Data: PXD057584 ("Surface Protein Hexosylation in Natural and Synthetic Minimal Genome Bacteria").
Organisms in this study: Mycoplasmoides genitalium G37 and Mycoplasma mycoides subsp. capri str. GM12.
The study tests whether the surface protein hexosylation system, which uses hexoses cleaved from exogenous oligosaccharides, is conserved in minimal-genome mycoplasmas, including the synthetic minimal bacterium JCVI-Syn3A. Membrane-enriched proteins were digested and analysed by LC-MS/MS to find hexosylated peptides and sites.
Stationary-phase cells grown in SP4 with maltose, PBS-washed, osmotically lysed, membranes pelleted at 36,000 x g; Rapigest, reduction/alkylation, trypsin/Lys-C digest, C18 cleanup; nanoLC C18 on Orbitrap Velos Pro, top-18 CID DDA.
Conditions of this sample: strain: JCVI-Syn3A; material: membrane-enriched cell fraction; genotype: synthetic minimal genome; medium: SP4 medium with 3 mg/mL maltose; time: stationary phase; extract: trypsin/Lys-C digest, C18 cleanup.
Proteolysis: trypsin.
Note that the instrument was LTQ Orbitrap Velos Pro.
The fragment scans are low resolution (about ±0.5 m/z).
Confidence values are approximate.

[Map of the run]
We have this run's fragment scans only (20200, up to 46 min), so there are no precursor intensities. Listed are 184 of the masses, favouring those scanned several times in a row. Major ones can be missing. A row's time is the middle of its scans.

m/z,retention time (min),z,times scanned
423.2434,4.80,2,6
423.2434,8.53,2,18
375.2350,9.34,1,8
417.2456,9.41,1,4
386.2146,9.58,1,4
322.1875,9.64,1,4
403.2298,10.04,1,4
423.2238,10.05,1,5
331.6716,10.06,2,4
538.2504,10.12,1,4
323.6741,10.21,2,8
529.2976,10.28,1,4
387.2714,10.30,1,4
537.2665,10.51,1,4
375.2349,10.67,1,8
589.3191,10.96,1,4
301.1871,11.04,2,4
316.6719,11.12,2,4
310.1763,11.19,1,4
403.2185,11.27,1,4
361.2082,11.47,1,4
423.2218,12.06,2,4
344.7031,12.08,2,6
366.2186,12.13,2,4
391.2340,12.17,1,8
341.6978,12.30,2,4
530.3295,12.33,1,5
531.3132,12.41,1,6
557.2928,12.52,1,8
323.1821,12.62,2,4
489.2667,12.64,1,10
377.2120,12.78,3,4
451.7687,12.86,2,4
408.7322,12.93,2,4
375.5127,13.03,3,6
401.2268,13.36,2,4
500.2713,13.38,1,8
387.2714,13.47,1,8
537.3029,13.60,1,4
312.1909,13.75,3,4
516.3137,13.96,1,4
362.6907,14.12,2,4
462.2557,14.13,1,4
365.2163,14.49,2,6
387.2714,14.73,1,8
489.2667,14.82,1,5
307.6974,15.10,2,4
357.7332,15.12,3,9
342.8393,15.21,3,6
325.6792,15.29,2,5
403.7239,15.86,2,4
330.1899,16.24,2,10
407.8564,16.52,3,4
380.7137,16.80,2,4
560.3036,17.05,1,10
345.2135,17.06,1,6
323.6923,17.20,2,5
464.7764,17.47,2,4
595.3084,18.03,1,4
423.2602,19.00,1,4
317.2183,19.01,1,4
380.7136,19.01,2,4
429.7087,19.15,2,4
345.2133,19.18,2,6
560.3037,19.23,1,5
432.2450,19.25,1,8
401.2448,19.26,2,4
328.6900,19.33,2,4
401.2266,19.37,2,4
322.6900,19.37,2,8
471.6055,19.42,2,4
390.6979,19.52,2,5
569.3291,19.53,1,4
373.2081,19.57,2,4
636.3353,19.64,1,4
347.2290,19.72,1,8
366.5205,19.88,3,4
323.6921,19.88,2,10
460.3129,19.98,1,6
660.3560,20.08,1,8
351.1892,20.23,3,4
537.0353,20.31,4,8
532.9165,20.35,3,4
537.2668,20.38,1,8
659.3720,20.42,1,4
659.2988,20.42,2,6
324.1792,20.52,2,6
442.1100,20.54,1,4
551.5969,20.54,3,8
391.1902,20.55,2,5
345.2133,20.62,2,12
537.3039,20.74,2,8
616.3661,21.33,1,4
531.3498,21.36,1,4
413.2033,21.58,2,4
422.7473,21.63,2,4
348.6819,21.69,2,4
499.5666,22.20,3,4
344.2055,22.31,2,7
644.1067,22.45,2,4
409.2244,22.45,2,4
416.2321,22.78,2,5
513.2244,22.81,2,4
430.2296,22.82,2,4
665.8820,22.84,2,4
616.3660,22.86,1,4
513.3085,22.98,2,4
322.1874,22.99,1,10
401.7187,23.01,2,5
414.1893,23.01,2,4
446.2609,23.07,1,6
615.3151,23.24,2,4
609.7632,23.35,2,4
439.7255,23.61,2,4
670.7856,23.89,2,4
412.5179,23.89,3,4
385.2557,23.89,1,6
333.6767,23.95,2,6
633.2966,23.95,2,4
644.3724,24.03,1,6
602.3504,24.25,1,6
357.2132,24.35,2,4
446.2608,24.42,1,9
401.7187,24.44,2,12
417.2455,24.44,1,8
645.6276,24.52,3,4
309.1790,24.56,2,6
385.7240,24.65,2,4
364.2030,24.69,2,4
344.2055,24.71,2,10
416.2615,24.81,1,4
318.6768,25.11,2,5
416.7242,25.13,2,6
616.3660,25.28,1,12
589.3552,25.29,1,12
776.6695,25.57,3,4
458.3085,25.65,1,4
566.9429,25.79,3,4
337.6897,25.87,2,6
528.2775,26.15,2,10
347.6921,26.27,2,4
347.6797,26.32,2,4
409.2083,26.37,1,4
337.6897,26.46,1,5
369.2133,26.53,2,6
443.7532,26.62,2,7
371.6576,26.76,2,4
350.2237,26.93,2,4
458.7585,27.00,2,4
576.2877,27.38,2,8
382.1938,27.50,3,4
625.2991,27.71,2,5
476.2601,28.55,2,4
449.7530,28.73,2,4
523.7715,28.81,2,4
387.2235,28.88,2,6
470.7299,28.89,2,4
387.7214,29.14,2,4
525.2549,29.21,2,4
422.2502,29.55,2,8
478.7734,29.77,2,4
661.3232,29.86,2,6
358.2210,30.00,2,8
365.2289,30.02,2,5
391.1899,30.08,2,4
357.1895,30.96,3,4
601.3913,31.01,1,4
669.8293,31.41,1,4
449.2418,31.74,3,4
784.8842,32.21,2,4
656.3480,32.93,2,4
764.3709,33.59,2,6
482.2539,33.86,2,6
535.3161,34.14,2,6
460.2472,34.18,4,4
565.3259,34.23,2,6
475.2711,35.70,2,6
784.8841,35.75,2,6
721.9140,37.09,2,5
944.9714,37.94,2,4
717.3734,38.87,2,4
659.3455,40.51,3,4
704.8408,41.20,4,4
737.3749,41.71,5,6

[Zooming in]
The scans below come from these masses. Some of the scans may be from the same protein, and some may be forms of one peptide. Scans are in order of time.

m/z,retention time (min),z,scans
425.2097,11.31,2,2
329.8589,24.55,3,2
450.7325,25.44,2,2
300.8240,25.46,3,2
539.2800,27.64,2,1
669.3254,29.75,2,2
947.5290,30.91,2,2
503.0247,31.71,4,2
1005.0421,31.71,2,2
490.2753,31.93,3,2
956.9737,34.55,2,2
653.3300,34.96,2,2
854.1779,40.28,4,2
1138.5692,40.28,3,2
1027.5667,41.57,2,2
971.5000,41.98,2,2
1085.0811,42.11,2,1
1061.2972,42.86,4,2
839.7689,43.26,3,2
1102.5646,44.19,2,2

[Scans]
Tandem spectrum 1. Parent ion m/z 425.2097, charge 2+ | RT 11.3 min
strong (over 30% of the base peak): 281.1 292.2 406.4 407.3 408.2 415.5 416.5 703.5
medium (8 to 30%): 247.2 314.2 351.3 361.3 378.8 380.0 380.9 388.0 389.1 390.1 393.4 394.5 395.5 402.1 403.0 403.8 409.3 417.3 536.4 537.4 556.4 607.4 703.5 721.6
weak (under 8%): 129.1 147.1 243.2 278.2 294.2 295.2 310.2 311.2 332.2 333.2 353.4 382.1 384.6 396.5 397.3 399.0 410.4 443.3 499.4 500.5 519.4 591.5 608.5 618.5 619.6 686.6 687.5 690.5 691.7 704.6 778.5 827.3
Peak annotations: 147.1 -> y1+ | 294.2 -> y2+ | 407.3 -> y3+ | 536.4 -> y4+ | 607.4 -> y5+ | 721.6 -> y6+ | 361.3 -> y6++ | 778.5 -> y7+ | 390.1 -> y7++ | 243.2 -> b3+ | 314.2 -> b4+ | 443.3 -> b5+ | 556.4 -> b6+ | 703.5 -> b7+ | 519.4 -> y4-NH3+ | 416.5 -> precursor-H2O++ | 537.4 -> y4+ isotope | 608.5 -> y5+ isotope
Candidates:
* AGNAEIM[Oxidation]K: 99%
From: L-lactate dehydrogenase (ldh, P62054, Mycoplasma mycoides)

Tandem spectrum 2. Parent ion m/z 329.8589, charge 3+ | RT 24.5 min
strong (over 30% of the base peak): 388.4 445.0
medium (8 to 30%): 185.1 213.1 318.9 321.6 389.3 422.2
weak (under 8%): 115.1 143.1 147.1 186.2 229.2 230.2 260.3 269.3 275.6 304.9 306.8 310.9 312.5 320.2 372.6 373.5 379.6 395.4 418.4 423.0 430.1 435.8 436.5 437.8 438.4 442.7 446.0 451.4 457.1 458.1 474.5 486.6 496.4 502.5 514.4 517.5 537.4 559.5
Peak annotations: 438.4 -> y3+ | 269.3 -> y4++ | 388.4 -> y6++ | 445.0 -> y7++ | 213.1 -> b2+ | 185.1 -> a2+
Candidates:
* VITHVYQK: 98%
From: L-lactate dehydrogenase (ldh, P62054, Mycoplasma mycoides)

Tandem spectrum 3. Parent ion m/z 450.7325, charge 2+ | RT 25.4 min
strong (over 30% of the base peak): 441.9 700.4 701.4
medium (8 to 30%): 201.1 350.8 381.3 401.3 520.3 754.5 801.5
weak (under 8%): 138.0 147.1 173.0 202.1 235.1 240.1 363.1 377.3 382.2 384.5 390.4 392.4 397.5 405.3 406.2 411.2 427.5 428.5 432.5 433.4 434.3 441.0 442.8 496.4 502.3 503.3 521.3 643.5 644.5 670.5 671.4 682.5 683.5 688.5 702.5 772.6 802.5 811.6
Peak annotations: 381.3 -> y3+ | 496.4 -> y4+ | 643.5 -> y5+ | 700.4 -> y6+ | 350.8 -> y6++ | 801.5 -> y7+ | 401.3 -> y7++ | 201.1 -> b2+ | 520.3 -> b5+ | 754.5 -> b7+ | 682.5 -> y6-H2O+ | 502.3 -> b5-H2O+ | 377.3 -> a4+ | 441.9 -> precursor-H2O++ | 382.2 -> y3+ isotope | 503.3 -> b5-H2O+ isotope | 521.3 -> b5+ isotope | 644.5 -> y5+ isotope | 683.5 -> y6-H2O+ isotope | 701.4 -> y6+ isotope | 802.5 -> y7+ isotope
Candidates:
* VTGFDPHK: 99%
From: L-lactate dehydrogenase (ldh, P62054, Mycoplasma mycoides)

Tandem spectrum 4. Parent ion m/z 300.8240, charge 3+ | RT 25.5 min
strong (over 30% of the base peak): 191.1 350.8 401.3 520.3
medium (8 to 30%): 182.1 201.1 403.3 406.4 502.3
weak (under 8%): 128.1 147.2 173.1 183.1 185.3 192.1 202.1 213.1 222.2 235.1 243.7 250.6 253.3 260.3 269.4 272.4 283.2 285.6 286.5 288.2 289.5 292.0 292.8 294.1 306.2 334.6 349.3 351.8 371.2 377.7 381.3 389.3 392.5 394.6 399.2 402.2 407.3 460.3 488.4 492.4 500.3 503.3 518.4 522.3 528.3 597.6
Same neutral mass as scan 3, at another charge and at about the same time. The peaks in common include that scan's b2+, b5+, y6++ and y7++.
Peak annotations: 191.1 -> y3++ | 350.8 -> y6++ | 401.3 -> y7++ | 201.1 -> b2+ | 520.3 -> b5+ | 502.3 -> b5-H2O+ | 173.1 -> a2+ | 503.3 -> b5-H2O+ isotope
Candidates:
* VTGFDPHK: 85%
From: L-lactate dehydrogenase (ldh, P62054, Mycoplasma mycoides)

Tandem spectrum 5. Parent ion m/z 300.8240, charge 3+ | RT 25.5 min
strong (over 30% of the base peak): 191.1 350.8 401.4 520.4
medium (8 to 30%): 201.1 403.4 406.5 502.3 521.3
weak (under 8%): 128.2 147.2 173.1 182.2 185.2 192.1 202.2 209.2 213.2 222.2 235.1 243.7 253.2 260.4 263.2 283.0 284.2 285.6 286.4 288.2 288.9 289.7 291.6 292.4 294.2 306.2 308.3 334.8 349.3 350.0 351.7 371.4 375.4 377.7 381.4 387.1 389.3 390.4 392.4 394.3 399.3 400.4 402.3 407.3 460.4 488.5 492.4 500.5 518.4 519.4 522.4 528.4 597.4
Same precursor as scan 4 and at about the same time. Recurring here: that scan's b2+, b5+, y3++, y6++ and y7++.
Peak annotations: 147.2 -> y1+ | 381.4 -> y3+ | 191.1 -> y3++ | 350.8 -> y6++ | 401.4 -> y7++ | 201.1 -> b2+ | 520.4 -> b5+ | 502.3 -> b5-H2O+ | 521.3 -> b5+ isotope
Candidates:
* VTGFDPHK: 90%
From: L-lactate dehydrogenase (ldh, P62054, Mycoplasma mycoides)

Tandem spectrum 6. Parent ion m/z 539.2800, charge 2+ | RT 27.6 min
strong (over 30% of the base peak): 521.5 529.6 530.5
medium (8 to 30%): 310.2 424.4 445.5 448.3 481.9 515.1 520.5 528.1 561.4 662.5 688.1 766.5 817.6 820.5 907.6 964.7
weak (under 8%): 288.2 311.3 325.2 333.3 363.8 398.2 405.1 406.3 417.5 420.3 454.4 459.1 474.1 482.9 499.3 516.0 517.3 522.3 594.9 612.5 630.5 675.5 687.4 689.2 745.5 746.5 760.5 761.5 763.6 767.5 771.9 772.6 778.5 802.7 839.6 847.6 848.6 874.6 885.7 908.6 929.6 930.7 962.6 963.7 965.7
Peak annotations: 333.3 -> y3+ | 448.3 -> y4+ | 561.4 -> y5+ | 662.5 -> y6+ | 820.5 -> y8+ | 907.6 -> y9+ | 964.7 -> y10+ | 630.5 -> b7+ | 445.5 -> y9-H2O++ | 398.2 -> b5-H2O+ | 499.3 -> b6-H2O+ | 612.5 -> b7-H2O+ | 530.5 -> precursor-H2O++ | 908.6 -> y9+ isotope | 965.7 -> y10+ isotope
Candidates:
* IGSGTTLDSAR: 99%
From: L-lactate dehydrogenase (ldh, P62054, Mycoplasma mycoides)

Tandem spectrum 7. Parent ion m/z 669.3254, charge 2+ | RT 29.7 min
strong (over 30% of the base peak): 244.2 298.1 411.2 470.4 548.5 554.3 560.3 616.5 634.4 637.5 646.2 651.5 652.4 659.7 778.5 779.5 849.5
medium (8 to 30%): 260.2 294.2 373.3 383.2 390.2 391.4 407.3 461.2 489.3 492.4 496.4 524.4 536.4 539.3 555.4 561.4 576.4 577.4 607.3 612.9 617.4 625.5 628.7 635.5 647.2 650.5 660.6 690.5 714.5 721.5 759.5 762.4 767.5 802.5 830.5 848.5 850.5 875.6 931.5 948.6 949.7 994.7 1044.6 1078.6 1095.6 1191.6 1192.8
Against scan 1, this peptide measures about 488.23 Da heavier. The peaks in common include scan 1's y2+, y3+, y4+, y5+, y6+ and y7+. Shifted by that mass: that scan's b4+ to 802.5 (b8+ here), b5+ to 931.5 (b9+ here), b6+ to 1044.6 (b10+ here), b7+ to 1191.6 (b11+ here).
Peak annotations: 294.2 -> y2+ | 407.3 -> y3+ | 536.4 -> y4+ | 607.3 -> y5+ | 721.5 -> y6+ | 778.5 -> y7+ | 849.5 -> y8+ | 948.6 -> y9+ | 1095.6 -> y10+ | 548.5 -> y10++ | 612.9 -> y11++ | 390.2 -> b3+ | 489.3 -> b4+ | 560.3 -> b5+ | 802.5 -> b8+ | 931.5 -> b9+ | 1044.6 -> b10+ | 1191.6 -> b11+ | 1078.6 -> y10-NH3+ | 714.5 -> b7-NH3+ | 561.4 -> b5+ isotope | 779.5 -> y7+ isotope | 850.5 -> y8+ isotope
Candidates:
* LEM[Oxidation]VAGNAEIM[Oxidation]K: 99%
From: L-lactate dehydrogenase (ldh, P62054, Mycoplasma mycoides)

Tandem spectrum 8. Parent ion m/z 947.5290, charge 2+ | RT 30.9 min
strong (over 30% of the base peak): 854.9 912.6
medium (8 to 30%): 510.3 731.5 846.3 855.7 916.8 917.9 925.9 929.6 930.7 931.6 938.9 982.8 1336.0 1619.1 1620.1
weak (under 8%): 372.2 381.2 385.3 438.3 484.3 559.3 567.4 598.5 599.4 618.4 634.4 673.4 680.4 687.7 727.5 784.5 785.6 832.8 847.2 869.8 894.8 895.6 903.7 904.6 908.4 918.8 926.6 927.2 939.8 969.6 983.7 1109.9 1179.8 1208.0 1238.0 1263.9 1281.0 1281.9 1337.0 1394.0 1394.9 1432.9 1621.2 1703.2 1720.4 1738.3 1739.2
Peak annotations: 559.3 -> y5+ | 687.7 -> y6+ | 912.6 -> y8+ | 854.9 -> y16++ | 385.3 -> b4+ | 484.3 -> b5+ | 982.8 -> b10+ | 1208.0 -> b12+ | 1336.0 -> b13+ | 1432.9 -> b14+ | 1619.1 -> b16+ | 1281.0 -> y12-NH3+ | 1394.0 -> y13-NH3+ | 680.4 -> b7-H2O+ | 1703.2 -> b17-NH3+ | 938.9 -> precursor-H2O++ | 983.7 -> b10+ isotope | 1337.0 -> b13+ isotope | 1394.9 -> y13-NH3+ isotope | 1620.1 -> b16+ isotope
Candidates:
* ADVVVITAGRPQKPGETR: 99%
From: L-lactate dehydrogenase (ldh, P62054, Mycoplasma mycoides)

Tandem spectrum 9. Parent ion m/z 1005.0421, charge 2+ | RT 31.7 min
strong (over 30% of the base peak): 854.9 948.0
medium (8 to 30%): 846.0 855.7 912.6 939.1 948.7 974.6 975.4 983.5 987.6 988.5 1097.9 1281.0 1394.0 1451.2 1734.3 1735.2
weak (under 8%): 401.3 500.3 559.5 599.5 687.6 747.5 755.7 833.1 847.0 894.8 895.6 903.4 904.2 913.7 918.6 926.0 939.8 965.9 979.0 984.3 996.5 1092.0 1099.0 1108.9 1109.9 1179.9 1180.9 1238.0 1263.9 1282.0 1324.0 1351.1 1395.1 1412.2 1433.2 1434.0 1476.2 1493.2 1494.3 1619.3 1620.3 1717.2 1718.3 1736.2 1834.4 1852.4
Relative to scan 8, the neutral mass is about 115.03 Da heavier. The peaks in common include that scan's y5+, y6+, y8+ and y16++. Shifted by that mass: scan 8's b4+ to 500.3 (b5+ here), b5+ to 599.5 (b6+ here), b10+ to 1097.9 (b11+ here), b13+ to 1451.2 (b14+ here), b16+ to 1734.3 (b17+ here).
Peak annotations: 559.5 -> y5+ | 687.6 -> y6+ | 912.6 -> y8+ | 755.7 -> y14++ | 854.9 -> y16++ | 948.0 -> y18++ | 401.3 -> b4+ | 500.3 -> b5+ | 599.5 -> b6+ | 1097.9 -> b11+ | 1451.2 -> b14+ | 1734.3 -> b17+ | 894.8 -> y8-H2O+ | 1108.9 -> y10-NH3+ | 1179.9 -> y11-NH3+ | 1281.0 -> y12-NH3+ | 1394.0 -> y13-NH3+ | 1433.2 -> b14-H2O+ | 1434.0 -> b14-NH3+ | 1717.2 -> b17-NH3+ | 996.5 -> precursor-H2O++ | 1099.0 -> b11+ isotope | 1109.9 -> y10-NH3+ isotope | 1180.9 -> y11-NH3+ isotope | 1282.0 -> y12-NH3+ isotope | 1395.1 -> y13-NH3+ isotope | 1718.3 -> b17-NH3+ isotope | 1735.2 -> b17+ isotope
Candidates:
* DADVVVITAGRPQKPGETR: 99%
From: L-lactate dehydrogenase (ldh, P62054, Mycoplasma mycoides)

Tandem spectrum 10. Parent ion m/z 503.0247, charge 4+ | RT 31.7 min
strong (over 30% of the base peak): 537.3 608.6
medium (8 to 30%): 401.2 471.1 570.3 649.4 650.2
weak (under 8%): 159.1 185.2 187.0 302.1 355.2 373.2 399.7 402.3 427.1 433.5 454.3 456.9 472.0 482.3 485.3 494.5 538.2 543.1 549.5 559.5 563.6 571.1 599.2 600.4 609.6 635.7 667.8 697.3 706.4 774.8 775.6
Peak annotations: 456.9 -> y8++ | 649.4 -> y12++ | 537.3 -> y15+++ | 570.3 -> y16+++ | 608.6 -> y17+++ | 187.0 -> b2+ | 302.1 -> b3+ | 401.2 -> b4+ | 599.2 -> b6+ | 549.5 -> b11++ | 482.3 -> b5-H2O+ | 159.1 -> a2+ | 471.1 -> y13+++ or b10++ | 402.3 -> b4+ isotope | 600.4 -> b6+ isotope
Candidates:
* DADVVVITAGRPQKPGETR: 99%
From: L-lactate dehydrogenase (ldh, P62054, Mycoplasma mycoides)

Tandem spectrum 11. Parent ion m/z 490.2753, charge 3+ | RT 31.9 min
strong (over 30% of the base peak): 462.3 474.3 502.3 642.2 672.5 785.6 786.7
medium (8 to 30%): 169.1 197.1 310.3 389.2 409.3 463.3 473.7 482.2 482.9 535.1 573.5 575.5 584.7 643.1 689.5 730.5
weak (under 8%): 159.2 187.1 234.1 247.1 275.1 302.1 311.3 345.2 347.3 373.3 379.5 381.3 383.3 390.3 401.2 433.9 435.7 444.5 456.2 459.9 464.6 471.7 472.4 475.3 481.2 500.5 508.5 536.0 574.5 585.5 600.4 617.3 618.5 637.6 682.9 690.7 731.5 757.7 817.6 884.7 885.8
Relative to scan 10, this peptide measures about 540.27 Da lighter. The peaks in common include scan 10's b2+, b3+ and b4+.
Peak annotations: 275.1 -> y2+ | 435.7 -> y8++ | 535.1 -> y10++ | 584.7 -> y11++ | 642.2 -> y12++ | 187.1 -> b2+ | 302.1 -> b3+ | 401.2 -> b4+ | 575.5 -> y11-H2O++ | 169.1 -> b2-H2O+ | 482.2 -> b5-H2O+ | 462.3 -> b10-H2O++ | 159.2 -> a2+
Candidates:
* DADVVVITAGRPQK: 99%
From: L-lactate dehydrogenase (ldh, P62054, Mycoplasma mycoides)

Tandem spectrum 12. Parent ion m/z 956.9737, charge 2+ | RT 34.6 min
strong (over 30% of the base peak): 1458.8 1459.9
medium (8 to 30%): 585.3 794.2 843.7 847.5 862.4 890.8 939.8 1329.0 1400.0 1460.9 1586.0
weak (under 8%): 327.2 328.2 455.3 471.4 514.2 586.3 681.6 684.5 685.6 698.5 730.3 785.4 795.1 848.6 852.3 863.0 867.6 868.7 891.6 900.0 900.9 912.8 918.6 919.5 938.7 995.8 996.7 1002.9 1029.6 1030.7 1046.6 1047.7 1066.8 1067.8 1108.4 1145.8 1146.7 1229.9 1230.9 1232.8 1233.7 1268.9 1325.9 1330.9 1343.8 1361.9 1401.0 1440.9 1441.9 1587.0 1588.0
Peak annotations: 514.2 -> y5+ | 585.3 -> y6+ | 684.5 -> y7+ | 847.5 -> y8+ | 918.6 -> y9+ | 1046.6 -> y10+ | 1145.8 -> y11+ | 1232.8 -> y12+ | 1361.9 -> y13+ | 1458.8 -> y14+ | 794.2 -> y15++ | 843.7 -> y16++ | 455.3 -> b4+ | 681.6 -> b6+ | 867.6 -> b8+ | 995.8 -> b9+ | 1066.8 -> b10+ | 1229.9 -> b11+ | 1329.0 -> b12+ | 1400.0 -> b13+ | 1586.0 -> b15+ | 862.4 -> b16++ | 890.8 -> b17++ | 1029.6 -> y10-NH3+ | 1343.8 -> y13-H2O+ | 1440.9 -> y14-H2O+ | 1441.9 -> y14-NH3+ | 586.3 -> y6+ isotope | 685.6 -> y7+ isotope | 848.6 -> y8+ isotope | 868.7 -> b8+ isotope | 919.5 -> y9+ isotope | 996.7 -> b9+ isotope | 1030.7 -> y10-NH3+ isotope | 1047.7 -> y10+ isotope | 1067.8 -> b10+ isotope | 1146.7 -> y11+ isotope | 1230.9 -> b11+ isotope | 1233.7 -> y12+ isotope | 1401.0 -> b13+ isotope | 1459.9 -> y14+ isotope
Candidates:
* LNVKPESVQAYVAGEHGD: 99%
From: L-lactate dehydrogenase (ldh, P62054, Mycoplasma mycoides)

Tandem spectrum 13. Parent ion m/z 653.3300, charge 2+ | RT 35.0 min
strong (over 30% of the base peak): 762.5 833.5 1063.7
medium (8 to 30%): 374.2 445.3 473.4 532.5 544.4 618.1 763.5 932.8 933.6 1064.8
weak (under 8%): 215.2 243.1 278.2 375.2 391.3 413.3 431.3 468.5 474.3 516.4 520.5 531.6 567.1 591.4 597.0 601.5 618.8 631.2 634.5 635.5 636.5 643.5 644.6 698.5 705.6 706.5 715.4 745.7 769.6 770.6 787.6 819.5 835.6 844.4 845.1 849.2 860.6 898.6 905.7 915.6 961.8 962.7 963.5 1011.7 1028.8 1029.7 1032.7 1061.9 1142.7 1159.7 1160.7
Relative to scan 7, the neutral mass is about 31.99 Da lighter. Shifted by that mass, divided by the ion's charge: that scan's b11+ to 1159.7, y10+ to 1063.7, y10++ to 532.5, y11++ to 597.0.
Peak annotations: 278.2 -> y2+ | 391.3 -> y3+ | 520.5 -> y4+ | 591.4 -> y5+ | 705.6 -> y6+ | 762.5 -> y7+ | 833.5 -> y8+ | 932.8 -> y9+ | 1063.7 -> y10+ | 532.5 -> y10++ | 597.0 -> y11++ | 374.2 -> b3+ | 473.4 -> b4+ | 544.4 -> b5+ | 601.5 -> b6+ | 715.4 -> b7+ | 1028.8 -> b10+ | 1159.7 -> b11+ | 698.5 -> b7-NH3+ | 769.6 -> b8-NH3+ | 898.6 -> b9-NH3+ | 1011.7 -> b10-NH3+ | 1142.7 -> b11-NH3+ | 445.3 -> a4+ | 516.4 -> a5+ | 644.6 -> precursor-H2O++ | 375.2 -> b3+ isotope | 474.3 -> b4+ isotope | 763.5 -> y7+ isotope | 770.6 -> b8-NH3+ isotope | 933.6 -> y9+ isotope | 1029.7 -> b10+ isotope | 1064.8 -> y10+ isotope | 1160.7 -> b11+ isotope
Candidates:
* LEMVAGNAEIMK: 99%
From: L-lactate dehydrogenase (ldh, P62054, Mycoplasma mycoides)

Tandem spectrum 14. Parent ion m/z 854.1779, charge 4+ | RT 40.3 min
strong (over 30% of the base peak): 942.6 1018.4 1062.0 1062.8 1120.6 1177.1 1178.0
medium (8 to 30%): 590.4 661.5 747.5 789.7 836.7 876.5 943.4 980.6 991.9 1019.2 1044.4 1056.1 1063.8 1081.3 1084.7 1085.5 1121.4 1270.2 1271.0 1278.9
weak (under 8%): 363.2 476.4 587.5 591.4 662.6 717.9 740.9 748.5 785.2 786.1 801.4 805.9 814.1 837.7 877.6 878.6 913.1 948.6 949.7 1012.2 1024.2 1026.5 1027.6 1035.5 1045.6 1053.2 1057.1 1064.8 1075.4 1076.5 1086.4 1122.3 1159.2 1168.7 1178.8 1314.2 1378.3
Peak annotations: 363.2 -> y3+ | 476.4 -> y4+ | 590.4 -> y5+ | 661.5 -> y6+ | 789.7 -> y7+ | 876.5 -> y8+ | 991.9 -> b19++ | 747.5 -> b22+++ | 1177.1 -> b23++ | 980.6 -> b28+++ | 1062.0 -> b30+++ | 591.4 -> y5+ isotope | 662.6 -> y6+ isotope | 877.6 -> y8+ isotope
Candidates:
* LNVKPESVQAYVAGEHGDSSVAIWSQANIMGR: 90%
From: L-lactate dehydrogenase (ldh, P62054, Mycoplasma mycoides)

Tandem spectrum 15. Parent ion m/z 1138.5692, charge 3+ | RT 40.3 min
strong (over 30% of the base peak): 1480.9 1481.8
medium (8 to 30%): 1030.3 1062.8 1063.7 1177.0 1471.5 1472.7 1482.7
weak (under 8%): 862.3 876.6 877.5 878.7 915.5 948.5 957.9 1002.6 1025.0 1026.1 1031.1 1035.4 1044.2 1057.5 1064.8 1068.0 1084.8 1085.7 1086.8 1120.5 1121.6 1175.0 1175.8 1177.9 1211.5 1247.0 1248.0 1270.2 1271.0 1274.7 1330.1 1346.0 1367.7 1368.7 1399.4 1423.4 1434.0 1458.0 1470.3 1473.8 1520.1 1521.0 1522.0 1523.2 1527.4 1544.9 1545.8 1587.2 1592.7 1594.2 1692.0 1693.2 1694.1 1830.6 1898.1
Peak annotations: 876.6 -> y8+ | 1062.8 -> y9+ | 1247.0 -> y11+ | 1346.0 -> y12+ | 1692.0 -> y16+ | 1030.3 -> y29+++ | 1594.2 -> y30++ | 862.3 -> b16++ | 1177.0 -> b23++ | 1471.5 -> y28-H2O++ | 877.5 -> y8+ isotope | 1063.7 -> y9+ isotope | 1693.2 -> y16+ isotope
Candidates:
* LNVKPESVQAYVAGEHGDSSVAIWSQANIMGR: 85%
From: L-lactate dehydrogenase (ldh, P62054, Mycoplasma mycoides)

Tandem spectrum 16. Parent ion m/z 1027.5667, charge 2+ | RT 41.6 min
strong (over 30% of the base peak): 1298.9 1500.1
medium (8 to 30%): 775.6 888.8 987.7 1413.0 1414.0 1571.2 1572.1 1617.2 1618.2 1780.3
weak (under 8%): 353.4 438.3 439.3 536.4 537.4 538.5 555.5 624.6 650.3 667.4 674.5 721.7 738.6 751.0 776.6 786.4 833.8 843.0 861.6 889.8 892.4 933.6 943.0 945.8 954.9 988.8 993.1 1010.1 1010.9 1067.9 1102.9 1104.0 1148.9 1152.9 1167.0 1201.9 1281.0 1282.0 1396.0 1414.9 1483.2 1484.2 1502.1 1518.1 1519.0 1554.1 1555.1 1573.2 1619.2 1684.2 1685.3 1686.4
Peak annotations: 438.3 -> y3+ | 674.5 -> y5+ | 775.6 -> y6+ | 888.8 -> y7+ | 987.7 -> y8+ | 1102.9 -> y9+ | 1201.9 -> y10+ | 1298.9 -> y11+ | 650.3 -> y11++ | 1413.0 -> y12+ | 1500.1 -> y13+ | 1571.2 -> y14+ | 786.4 -> y14++ | 1684.2 -> y15+ | 892.4 -> y16++ | 943.0 -> y17++ | 555.5 -> b6+ | 1067.9 -> b11+ | 1167.0 -> b12+ | 1518.1 -> b15+ | 1617.2 -> b16+ | 1780.3 -> b17+ | 1281.0 -> y11-H2O+ | 1396.0 -> y12-NH3+ | 1554.1 -> y14-NH3+ | 353.4 -> b4-H2O+ | 624.6 -> b7-H2O+ | 738.6 -> b8-H2O+ | 1148.9 -> b12-H2O+ | 776.6 -> y6+ isotope | 889.8 -> y7+ isotope | 988.8 -> y8+ isotope | 1104.0 -> y9+ isotope | 1414.0 -> y12+ isotope | 1519.0 -> b15+ isotope | 1555.1 -> y14-NH3+ isotope | 1572.1 -> y14+ isotope | 1618.2 -> b16+ isotope | 1685.3 -> y15+ isotope
Candidates:
* GITVIASNPVDVITHVYQK: 99%
From: L-lactate dehydrogenase (ldh, P62054, Mycoplasma mycoides)

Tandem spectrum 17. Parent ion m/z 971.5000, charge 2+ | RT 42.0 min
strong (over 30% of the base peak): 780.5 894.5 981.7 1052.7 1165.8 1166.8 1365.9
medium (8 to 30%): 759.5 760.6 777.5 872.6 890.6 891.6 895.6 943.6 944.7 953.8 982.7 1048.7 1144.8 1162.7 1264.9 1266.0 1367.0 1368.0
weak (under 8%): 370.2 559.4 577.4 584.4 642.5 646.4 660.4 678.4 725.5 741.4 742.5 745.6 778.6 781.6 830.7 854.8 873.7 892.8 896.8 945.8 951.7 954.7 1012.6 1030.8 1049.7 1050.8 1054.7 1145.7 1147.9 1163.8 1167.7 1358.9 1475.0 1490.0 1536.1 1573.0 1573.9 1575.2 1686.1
Peak annotations: 584.4 -> y5+ | 780.5 -> y7+ | 894.5 -> y8+ | 981.7 -> y9+ | 1052.7 -> y10+ | 1165.8 -> y11+ | 1264.9 -> y12+ | 1365.9 -> y13+ | 1536.1 -> y15+ | 577.4 -> b6+ | 678.4 -> b7+ | 777.5 -> b8+ | 890.6 -> b9+ | 1048.7 -> b11+ | 1162.7 -> b12+ | 1358.9 -> b14+ | 1573.0 -> b16+ | 1686.1 -> b17+ | 559.4 -> b6-H2O+ | 660.4 -> b7-H2O+ | 759.5 -> b8-H2O+ | 872.6 -> b9-H2O+ | 943.6 -> b10-H2O+ | 1030.8 -> b11-H2O+ | 1144.8 -> b12-H2O+ | 760.6 -> b8-H2O+ isotope | 778.6 -> b8+ isotope | 781.6 -> y7+ isotope | 873.7 -> b9-H2O+ isotope | 891.6 -> b9+ isotope | 895.6 -> y8+ isotope | 944.7 -> b10-H2O+ isotope | 982.7 -> y9+ isotope | 1049.7 -> b11+ isotope | 1163.8 -> b12+ isotope | 1166.8 -> y11+ isotope | 1266.0 -> y12+ isotope | 1367.0 -> y13+ isotope | 1573.9 -> b16+ isotope
Candidates:
* SGFDGITVIASNPVDVITH: 99%
From: L-lactate dehydrogenase (ldh, P62054, Mycoplasma mycoides)

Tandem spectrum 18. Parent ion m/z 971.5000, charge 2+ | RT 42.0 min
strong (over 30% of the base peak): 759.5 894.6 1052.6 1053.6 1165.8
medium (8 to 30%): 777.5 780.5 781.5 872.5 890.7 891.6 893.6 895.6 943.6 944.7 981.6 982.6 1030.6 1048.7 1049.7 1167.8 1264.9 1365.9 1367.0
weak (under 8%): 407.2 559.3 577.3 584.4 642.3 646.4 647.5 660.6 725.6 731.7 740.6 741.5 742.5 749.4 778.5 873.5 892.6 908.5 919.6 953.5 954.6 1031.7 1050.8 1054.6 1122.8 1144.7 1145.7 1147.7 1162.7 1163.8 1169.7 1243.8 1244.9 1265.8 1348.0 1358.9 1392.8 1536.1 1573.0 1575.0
The same precursor as scan 17 and at about the same time. The peaks in common include that scan's y7+, y8+, y9+, y10+, y11+, y12+, y13+ and y15+.
Peak annotations: 584.4 -> y5+ | 780.5 -> y7+ | 894.6 -> y8+ | 981.6 -> y9+ | 1052.6 -> y10+ | 1165.8 -> y11+ | 1264.9 -> y12+ | 1365.9 -> y13+ | 1536.1 -> y15+ | 407.2 -> b4+ | 577.3 -> b6+ | 777.5 -> b8+ | 890.7 -> b9+ | 1048.7 -> b11+ | 1162.7 -> b12+ | 1358.9 -> b14+ | 1573.0 -> b16+ | 1147.7 -> y11-H2O+ | 1348.0 -> y13-H2O+ | 559.3 -> b6-H2O+ | 660.6 -> b7-H2O+ | 759.5 -> b8-H2O+ | 872.5 -> b9-H2O+ | 943.6 -> b10-H2O+ | 1030.6 -> b11-H2O+ | 1144.7 -> b12-H2O+ | 749.4 -> a8+ | 778.5 -> b8+ isotope | 781.5 -> y7+ isotope | 873.5 -> b9-H2O+ isotope | 891.6 -> b9+ isotope | 895.6 -> y8+ isotope | 944.7 -> b10-H2O+ isotope | 982.6 -> y9+ isotope | 1031.7 -> b11-H2O+ isotope | 1049.7 -> b11+ isotope | 1053.6 -> y10+ isotope | 1163.8 -> b12+ isotope | 1265.8 -> y12+ isotope | 1367.0 -> y13+ isotope
Candidates:
* SGFDGITVIASNPVDVITH: 99%
From: L-lactate dehydrogenase (ldh, P62054, Mycoplasma mycoides)

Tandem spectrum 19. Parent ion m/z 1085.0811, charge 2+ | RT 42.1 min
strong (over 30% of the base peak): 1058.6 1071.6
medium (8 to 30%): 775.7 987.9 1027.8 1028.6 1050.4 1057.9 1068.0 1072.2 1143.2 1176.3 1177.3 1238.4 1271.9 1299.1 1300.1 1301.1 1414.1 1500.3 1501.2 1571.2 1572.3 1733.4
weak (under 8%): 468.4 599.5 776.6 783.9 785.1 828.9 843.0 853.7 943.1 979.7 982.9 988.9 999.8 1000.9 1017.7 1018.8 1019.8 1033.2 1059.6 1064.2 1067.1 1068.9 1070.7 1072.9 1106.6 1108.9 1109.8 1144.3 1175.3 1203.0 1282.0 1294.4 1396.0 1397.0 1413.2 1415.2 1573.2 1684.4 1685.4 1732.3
Against scan 16, the neutral mass is about 115.03 Da heavier. Recurring here: that scan's y6+, y8+, y11+, y12+ and y14+. Moved by the same mass: scan 16's b16+ to 1732.3 (b17+ here).
Peak annotations: 775.7 -> y6+ | 987.9 -> y8+ | 1299.1 -> y11+ | 1413.2 -> y12+ | 1571.2 -> y14+ | 1027.8 -> y19++ | 599.5 -> b6+ | 1068.0 -> b11+ | 1732.3 -> b17+ | 1396.0 -> y12-NH3+ | 468.4 -> b5-H2O+ | 853.7 -> b9-H2O+ | 776.6 -> y6+ isotope | 988.9 -> y8+ isotope | 1068.9 -> b11+ isotope | 1300.1 -> y11+ isotope | 1397.0 -> y12-NH3+ isotope | 1572.3 -> y14+ isotope
Candidates:
* DGITVIASNPVDVITHVYQK: 65%
From: L-lactate dehydrogenase (ldh, P62054, Mycoplasma mycoides), if the peptide is right

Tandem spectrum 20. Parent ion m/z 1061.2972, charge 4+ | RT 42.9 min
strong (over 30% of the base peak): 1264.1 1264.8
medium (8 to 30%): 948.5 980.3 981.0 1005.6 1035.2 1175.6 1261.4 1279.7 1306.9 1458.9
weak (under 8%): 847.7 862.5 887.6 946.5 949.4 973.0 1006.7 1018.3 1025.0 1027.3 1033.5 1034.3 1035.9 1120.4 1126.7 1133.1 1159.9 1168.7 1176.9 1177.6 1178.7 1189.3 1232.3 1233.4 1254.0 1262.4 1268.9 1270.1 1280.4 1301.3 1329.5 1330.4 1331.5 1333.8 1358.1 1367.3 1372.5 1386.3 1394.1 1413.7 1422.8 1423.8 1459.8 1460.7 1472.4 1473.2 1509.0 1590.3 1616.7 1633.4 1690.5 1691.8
Peak annotations: 1232.3 -> y22++ | 1005.6 -> y28+++ | 1035.2 -> b20++ | 980.3 -> b28+++
Candidates:
* LNVKPESVQAYVAGEHGDSSVAIWSQANIMGRPILDYVK: 70%
From: L-lactate dehydrogenase (ldh, P62054, Mycoplasma mycoides), if the peptide is right

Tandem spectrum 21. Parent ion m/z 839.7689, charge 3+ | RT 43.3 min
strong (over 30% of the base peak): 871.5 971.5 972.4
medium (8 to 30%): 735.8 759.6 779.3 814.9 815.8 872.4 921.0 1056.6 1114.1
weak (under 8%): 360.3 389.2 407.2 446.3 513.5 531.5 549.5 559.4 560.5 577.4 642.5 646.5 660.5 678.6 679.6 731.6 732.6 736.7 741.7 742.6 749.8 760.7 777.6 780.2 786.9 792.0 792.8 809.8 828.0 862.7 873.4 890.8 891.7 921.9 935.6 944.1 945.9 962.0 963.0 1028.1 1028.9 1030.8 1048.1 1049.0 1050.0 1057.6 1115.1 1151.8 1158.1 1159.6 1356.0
Peak annotations: nothing assigned
Candidates: no peptide assigned

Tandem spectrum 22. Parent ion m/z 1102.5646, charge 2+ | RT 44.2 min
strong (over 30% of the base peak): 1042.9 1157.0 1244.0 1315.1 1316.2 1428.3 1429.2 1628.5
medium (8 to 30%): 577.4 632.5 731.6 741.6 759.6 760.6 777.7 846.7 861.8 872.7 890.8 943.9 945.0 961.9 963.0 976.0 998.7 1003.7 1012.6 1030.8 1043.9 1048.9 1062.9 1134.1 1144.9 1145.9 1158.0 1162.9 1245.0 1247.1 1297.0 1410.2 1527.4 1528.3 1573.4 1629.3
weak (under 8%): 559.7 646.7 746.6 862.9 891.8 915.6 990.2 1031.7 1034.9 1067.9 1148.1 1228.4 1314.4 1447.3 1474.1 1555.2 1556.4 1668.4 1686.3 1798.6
Against scan 17, the neutral mass is about 262.13 Da heavier. The peaks in common include scan 17's b6+, b8+, b9+, b11+, b12+ and b17+. Moved by the same mass: scan 17's y5+ to 846.7 (y7+ here), y7+ to 1042.9 (y9+ here), y8+ to 1157.0 (y10+ here), y9+ to 1244.0 (y11+ here), y10+ to 1315.1 (y12+ here).
Peak annotations: 632.5 -> y5+ | 731.6 -> y6+ | 846.7 -> y7+ | 1042.9 -> y9+ | 1157.0 -> y10+ | 1244.0 -> y11+ | 1315.1 -> y12+ | 577.4 -> b6+ | 777.7 -> b8+ | 890.8 -> b9+ | 961.9 -> b10+ | 1048.9 -> b11+ | 1162.9 -> b12+ | 1474.1 -> b15+ | 1686.3 -> b17+ | 1297.0 -> y12-H2O+ | 559.7 -> b6-H2O+ | 759.6 -> b8-H2O+ | 872.7 -> b9-H2O+ | 943.9 -> b10-H2O+ | 1144.9 -> b12-H2O+ | 1145.9 -> b12-NH3+ | 1555.2 -> b16-H2O+ | 1668.4 -> b17-H2O+ | 1030.8 -> b11-H2O+ or y19++ | 760.6 -> b8-H2O+ isotope | 891.8 -> b9+ isotope | 945.0 -> b10-H2O+ isotope | 963.0 -> b10+ isotope | 1043.9 -> y9+ isotope | 1158.0 -> y10+ isotope | 1245.0 -> y11+ isotope | 1316.2 -> y12+ isotope
Candidates:
* SGFDGITVIASNPVDVITHVY: 99%
From: L-lactate dehydrogenase (ldh, P62054, Mycoplasma mycoides)

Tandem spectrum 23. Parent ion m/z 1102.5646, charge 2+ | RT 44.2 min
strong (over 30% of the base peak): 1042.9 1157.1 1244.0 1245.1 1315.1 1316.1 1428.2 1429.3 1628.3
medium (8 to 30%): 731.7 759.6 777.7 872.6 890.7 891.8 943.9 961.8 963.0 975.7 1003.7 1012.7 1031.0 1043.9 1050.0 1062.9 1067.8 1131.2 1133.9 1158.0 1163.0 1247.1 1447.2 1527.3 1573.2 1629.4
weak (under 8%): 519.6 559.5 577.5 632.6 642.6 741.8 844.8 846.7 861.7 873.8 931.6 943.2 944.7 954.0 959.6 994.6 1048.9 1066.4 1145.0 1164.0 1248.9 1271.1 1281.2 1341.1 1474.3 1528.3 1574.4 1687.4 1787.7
The same precursor as scan 22 and at about the same time. Recurring here: scan 22's b12+, y5+, y6+, y7+, y9+, y10+, y11+ and y12+.
Peak annotations: 519.6 -> y4+ | 632.6 -> y5+ | 731.7 -> y6+ | 846.7 -> y7+ | 1042.9 -> y9+ | 1157.1 -> y10+ | 1244.0 -> y11+ | 1315.1 -> y12+ | 1428.2 -> y13+ | 1527.3 -> y14+ | 1628.3 -> y15+ | 577.5 -> b6+ | 777.7 -> b8+ | 890.7 -> b9+ | 961.8 -> b10+ | 1048.9 -> b11+ | 1163.0 -> b12+ | 1573.2 -> b16+ | 559.5 -> b6-H2O+ | 759.6 -> b8-H2O+ | 872.6 -> b9-H2O+ | 943.9 -> b10-H2O+ | 1145.0 -> b12-H2O+ | 1341.1 -> b14-H2O+ | 873.8 -> b9-H2O+ isotope | 891.8 -> b9+ isotope | 944.7 -> b10-H2O+ isotope | 963.0 -> b10+ isotope | 1043.9 -> y9+ isotope | 1158.0 -> y10+ isotope | 1164.0 -> b12+ isotope | 1245.1 -> y11+ isotope | 1316.1 -> y12+ isotope | 1429.3 -> y13+ isotope | 1528.3 -> y14+ isotope | 1574.4 -> b16+ isotope | 1629.4 -> y15+ isotope
Candidates:
* SGFDGITVIASNPVDVITHVY: 99%
From: L-lactate dehydrogenase (ldh, P62054, Mycoplasma mycoides)

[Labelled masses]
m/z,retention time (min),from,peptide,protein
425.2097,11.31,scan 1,AGNAEIM[Oxidation]K,ldh
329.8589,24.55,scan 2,VITHVYQK,ldh
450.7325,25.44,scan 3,VTGFDPHK,ldh
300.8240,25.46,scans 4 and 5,VTGFDPHK,ldh
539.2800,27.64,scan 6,IGSGTTLDSAR,ldh
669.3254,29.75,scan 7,LEM[Oxidation]VAGNAEIM[Oxidation]K,ldh
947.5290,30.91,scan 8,ADVVVITAGRPQKPGETR,ldh
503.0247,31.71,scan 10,DADVVVITAGRPQKPGETR,ldh
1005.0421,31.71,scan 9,DADVVVITAGRPQKPGETR,ldh
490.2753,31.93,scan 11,DADVVVITAGRPQK,ldh
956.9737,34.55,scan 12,LNVKPESVQAYVAGEHGD,ldh
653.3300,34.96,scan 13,LEMVAGNAEIMK,ldh
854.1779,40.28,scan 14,LNVKPESVQAYVAGEHGDSSVAIWSQANIMGR,ldh
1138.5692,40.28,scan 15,LNVKPESVQAYVAGEHGDSSVAIWSQANIMGR,ldh
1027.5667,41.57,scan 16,GITVIASNPVDVITHVYQK,ldh
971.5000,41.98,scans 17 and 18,SGFDGITVIASNPVDVITH,ldh
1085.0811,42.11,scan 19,DGITVIASNPVDVITHVYQK (uncertain),"ldh, if the peptide is right"
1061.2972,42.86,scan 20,LNVKPESVQAYVAGEHGDSSVAIWSQANIMGRPILDYVK (uncertain),"ldh, if the peptide is right"
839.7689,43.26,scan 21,not assigned,-
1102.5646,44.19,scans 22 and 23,SGFDGITVIASNPVDVITHVY,ldh

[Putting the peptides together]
- Scans 1, 2, 3, 4, 5, 6, 7, 8, 9, 10, 11, 12, 13, 14, 15, 16, 17, 18, 22 and 23: 13 peptides of L-lactate dehydrogenase (ldh, P62054, Mycoplasma mycoides). These scans cover residues 74-104, 113-143, 145-155 and 164-195 of its 318 residues. Scans 19 and 20 may belong here too.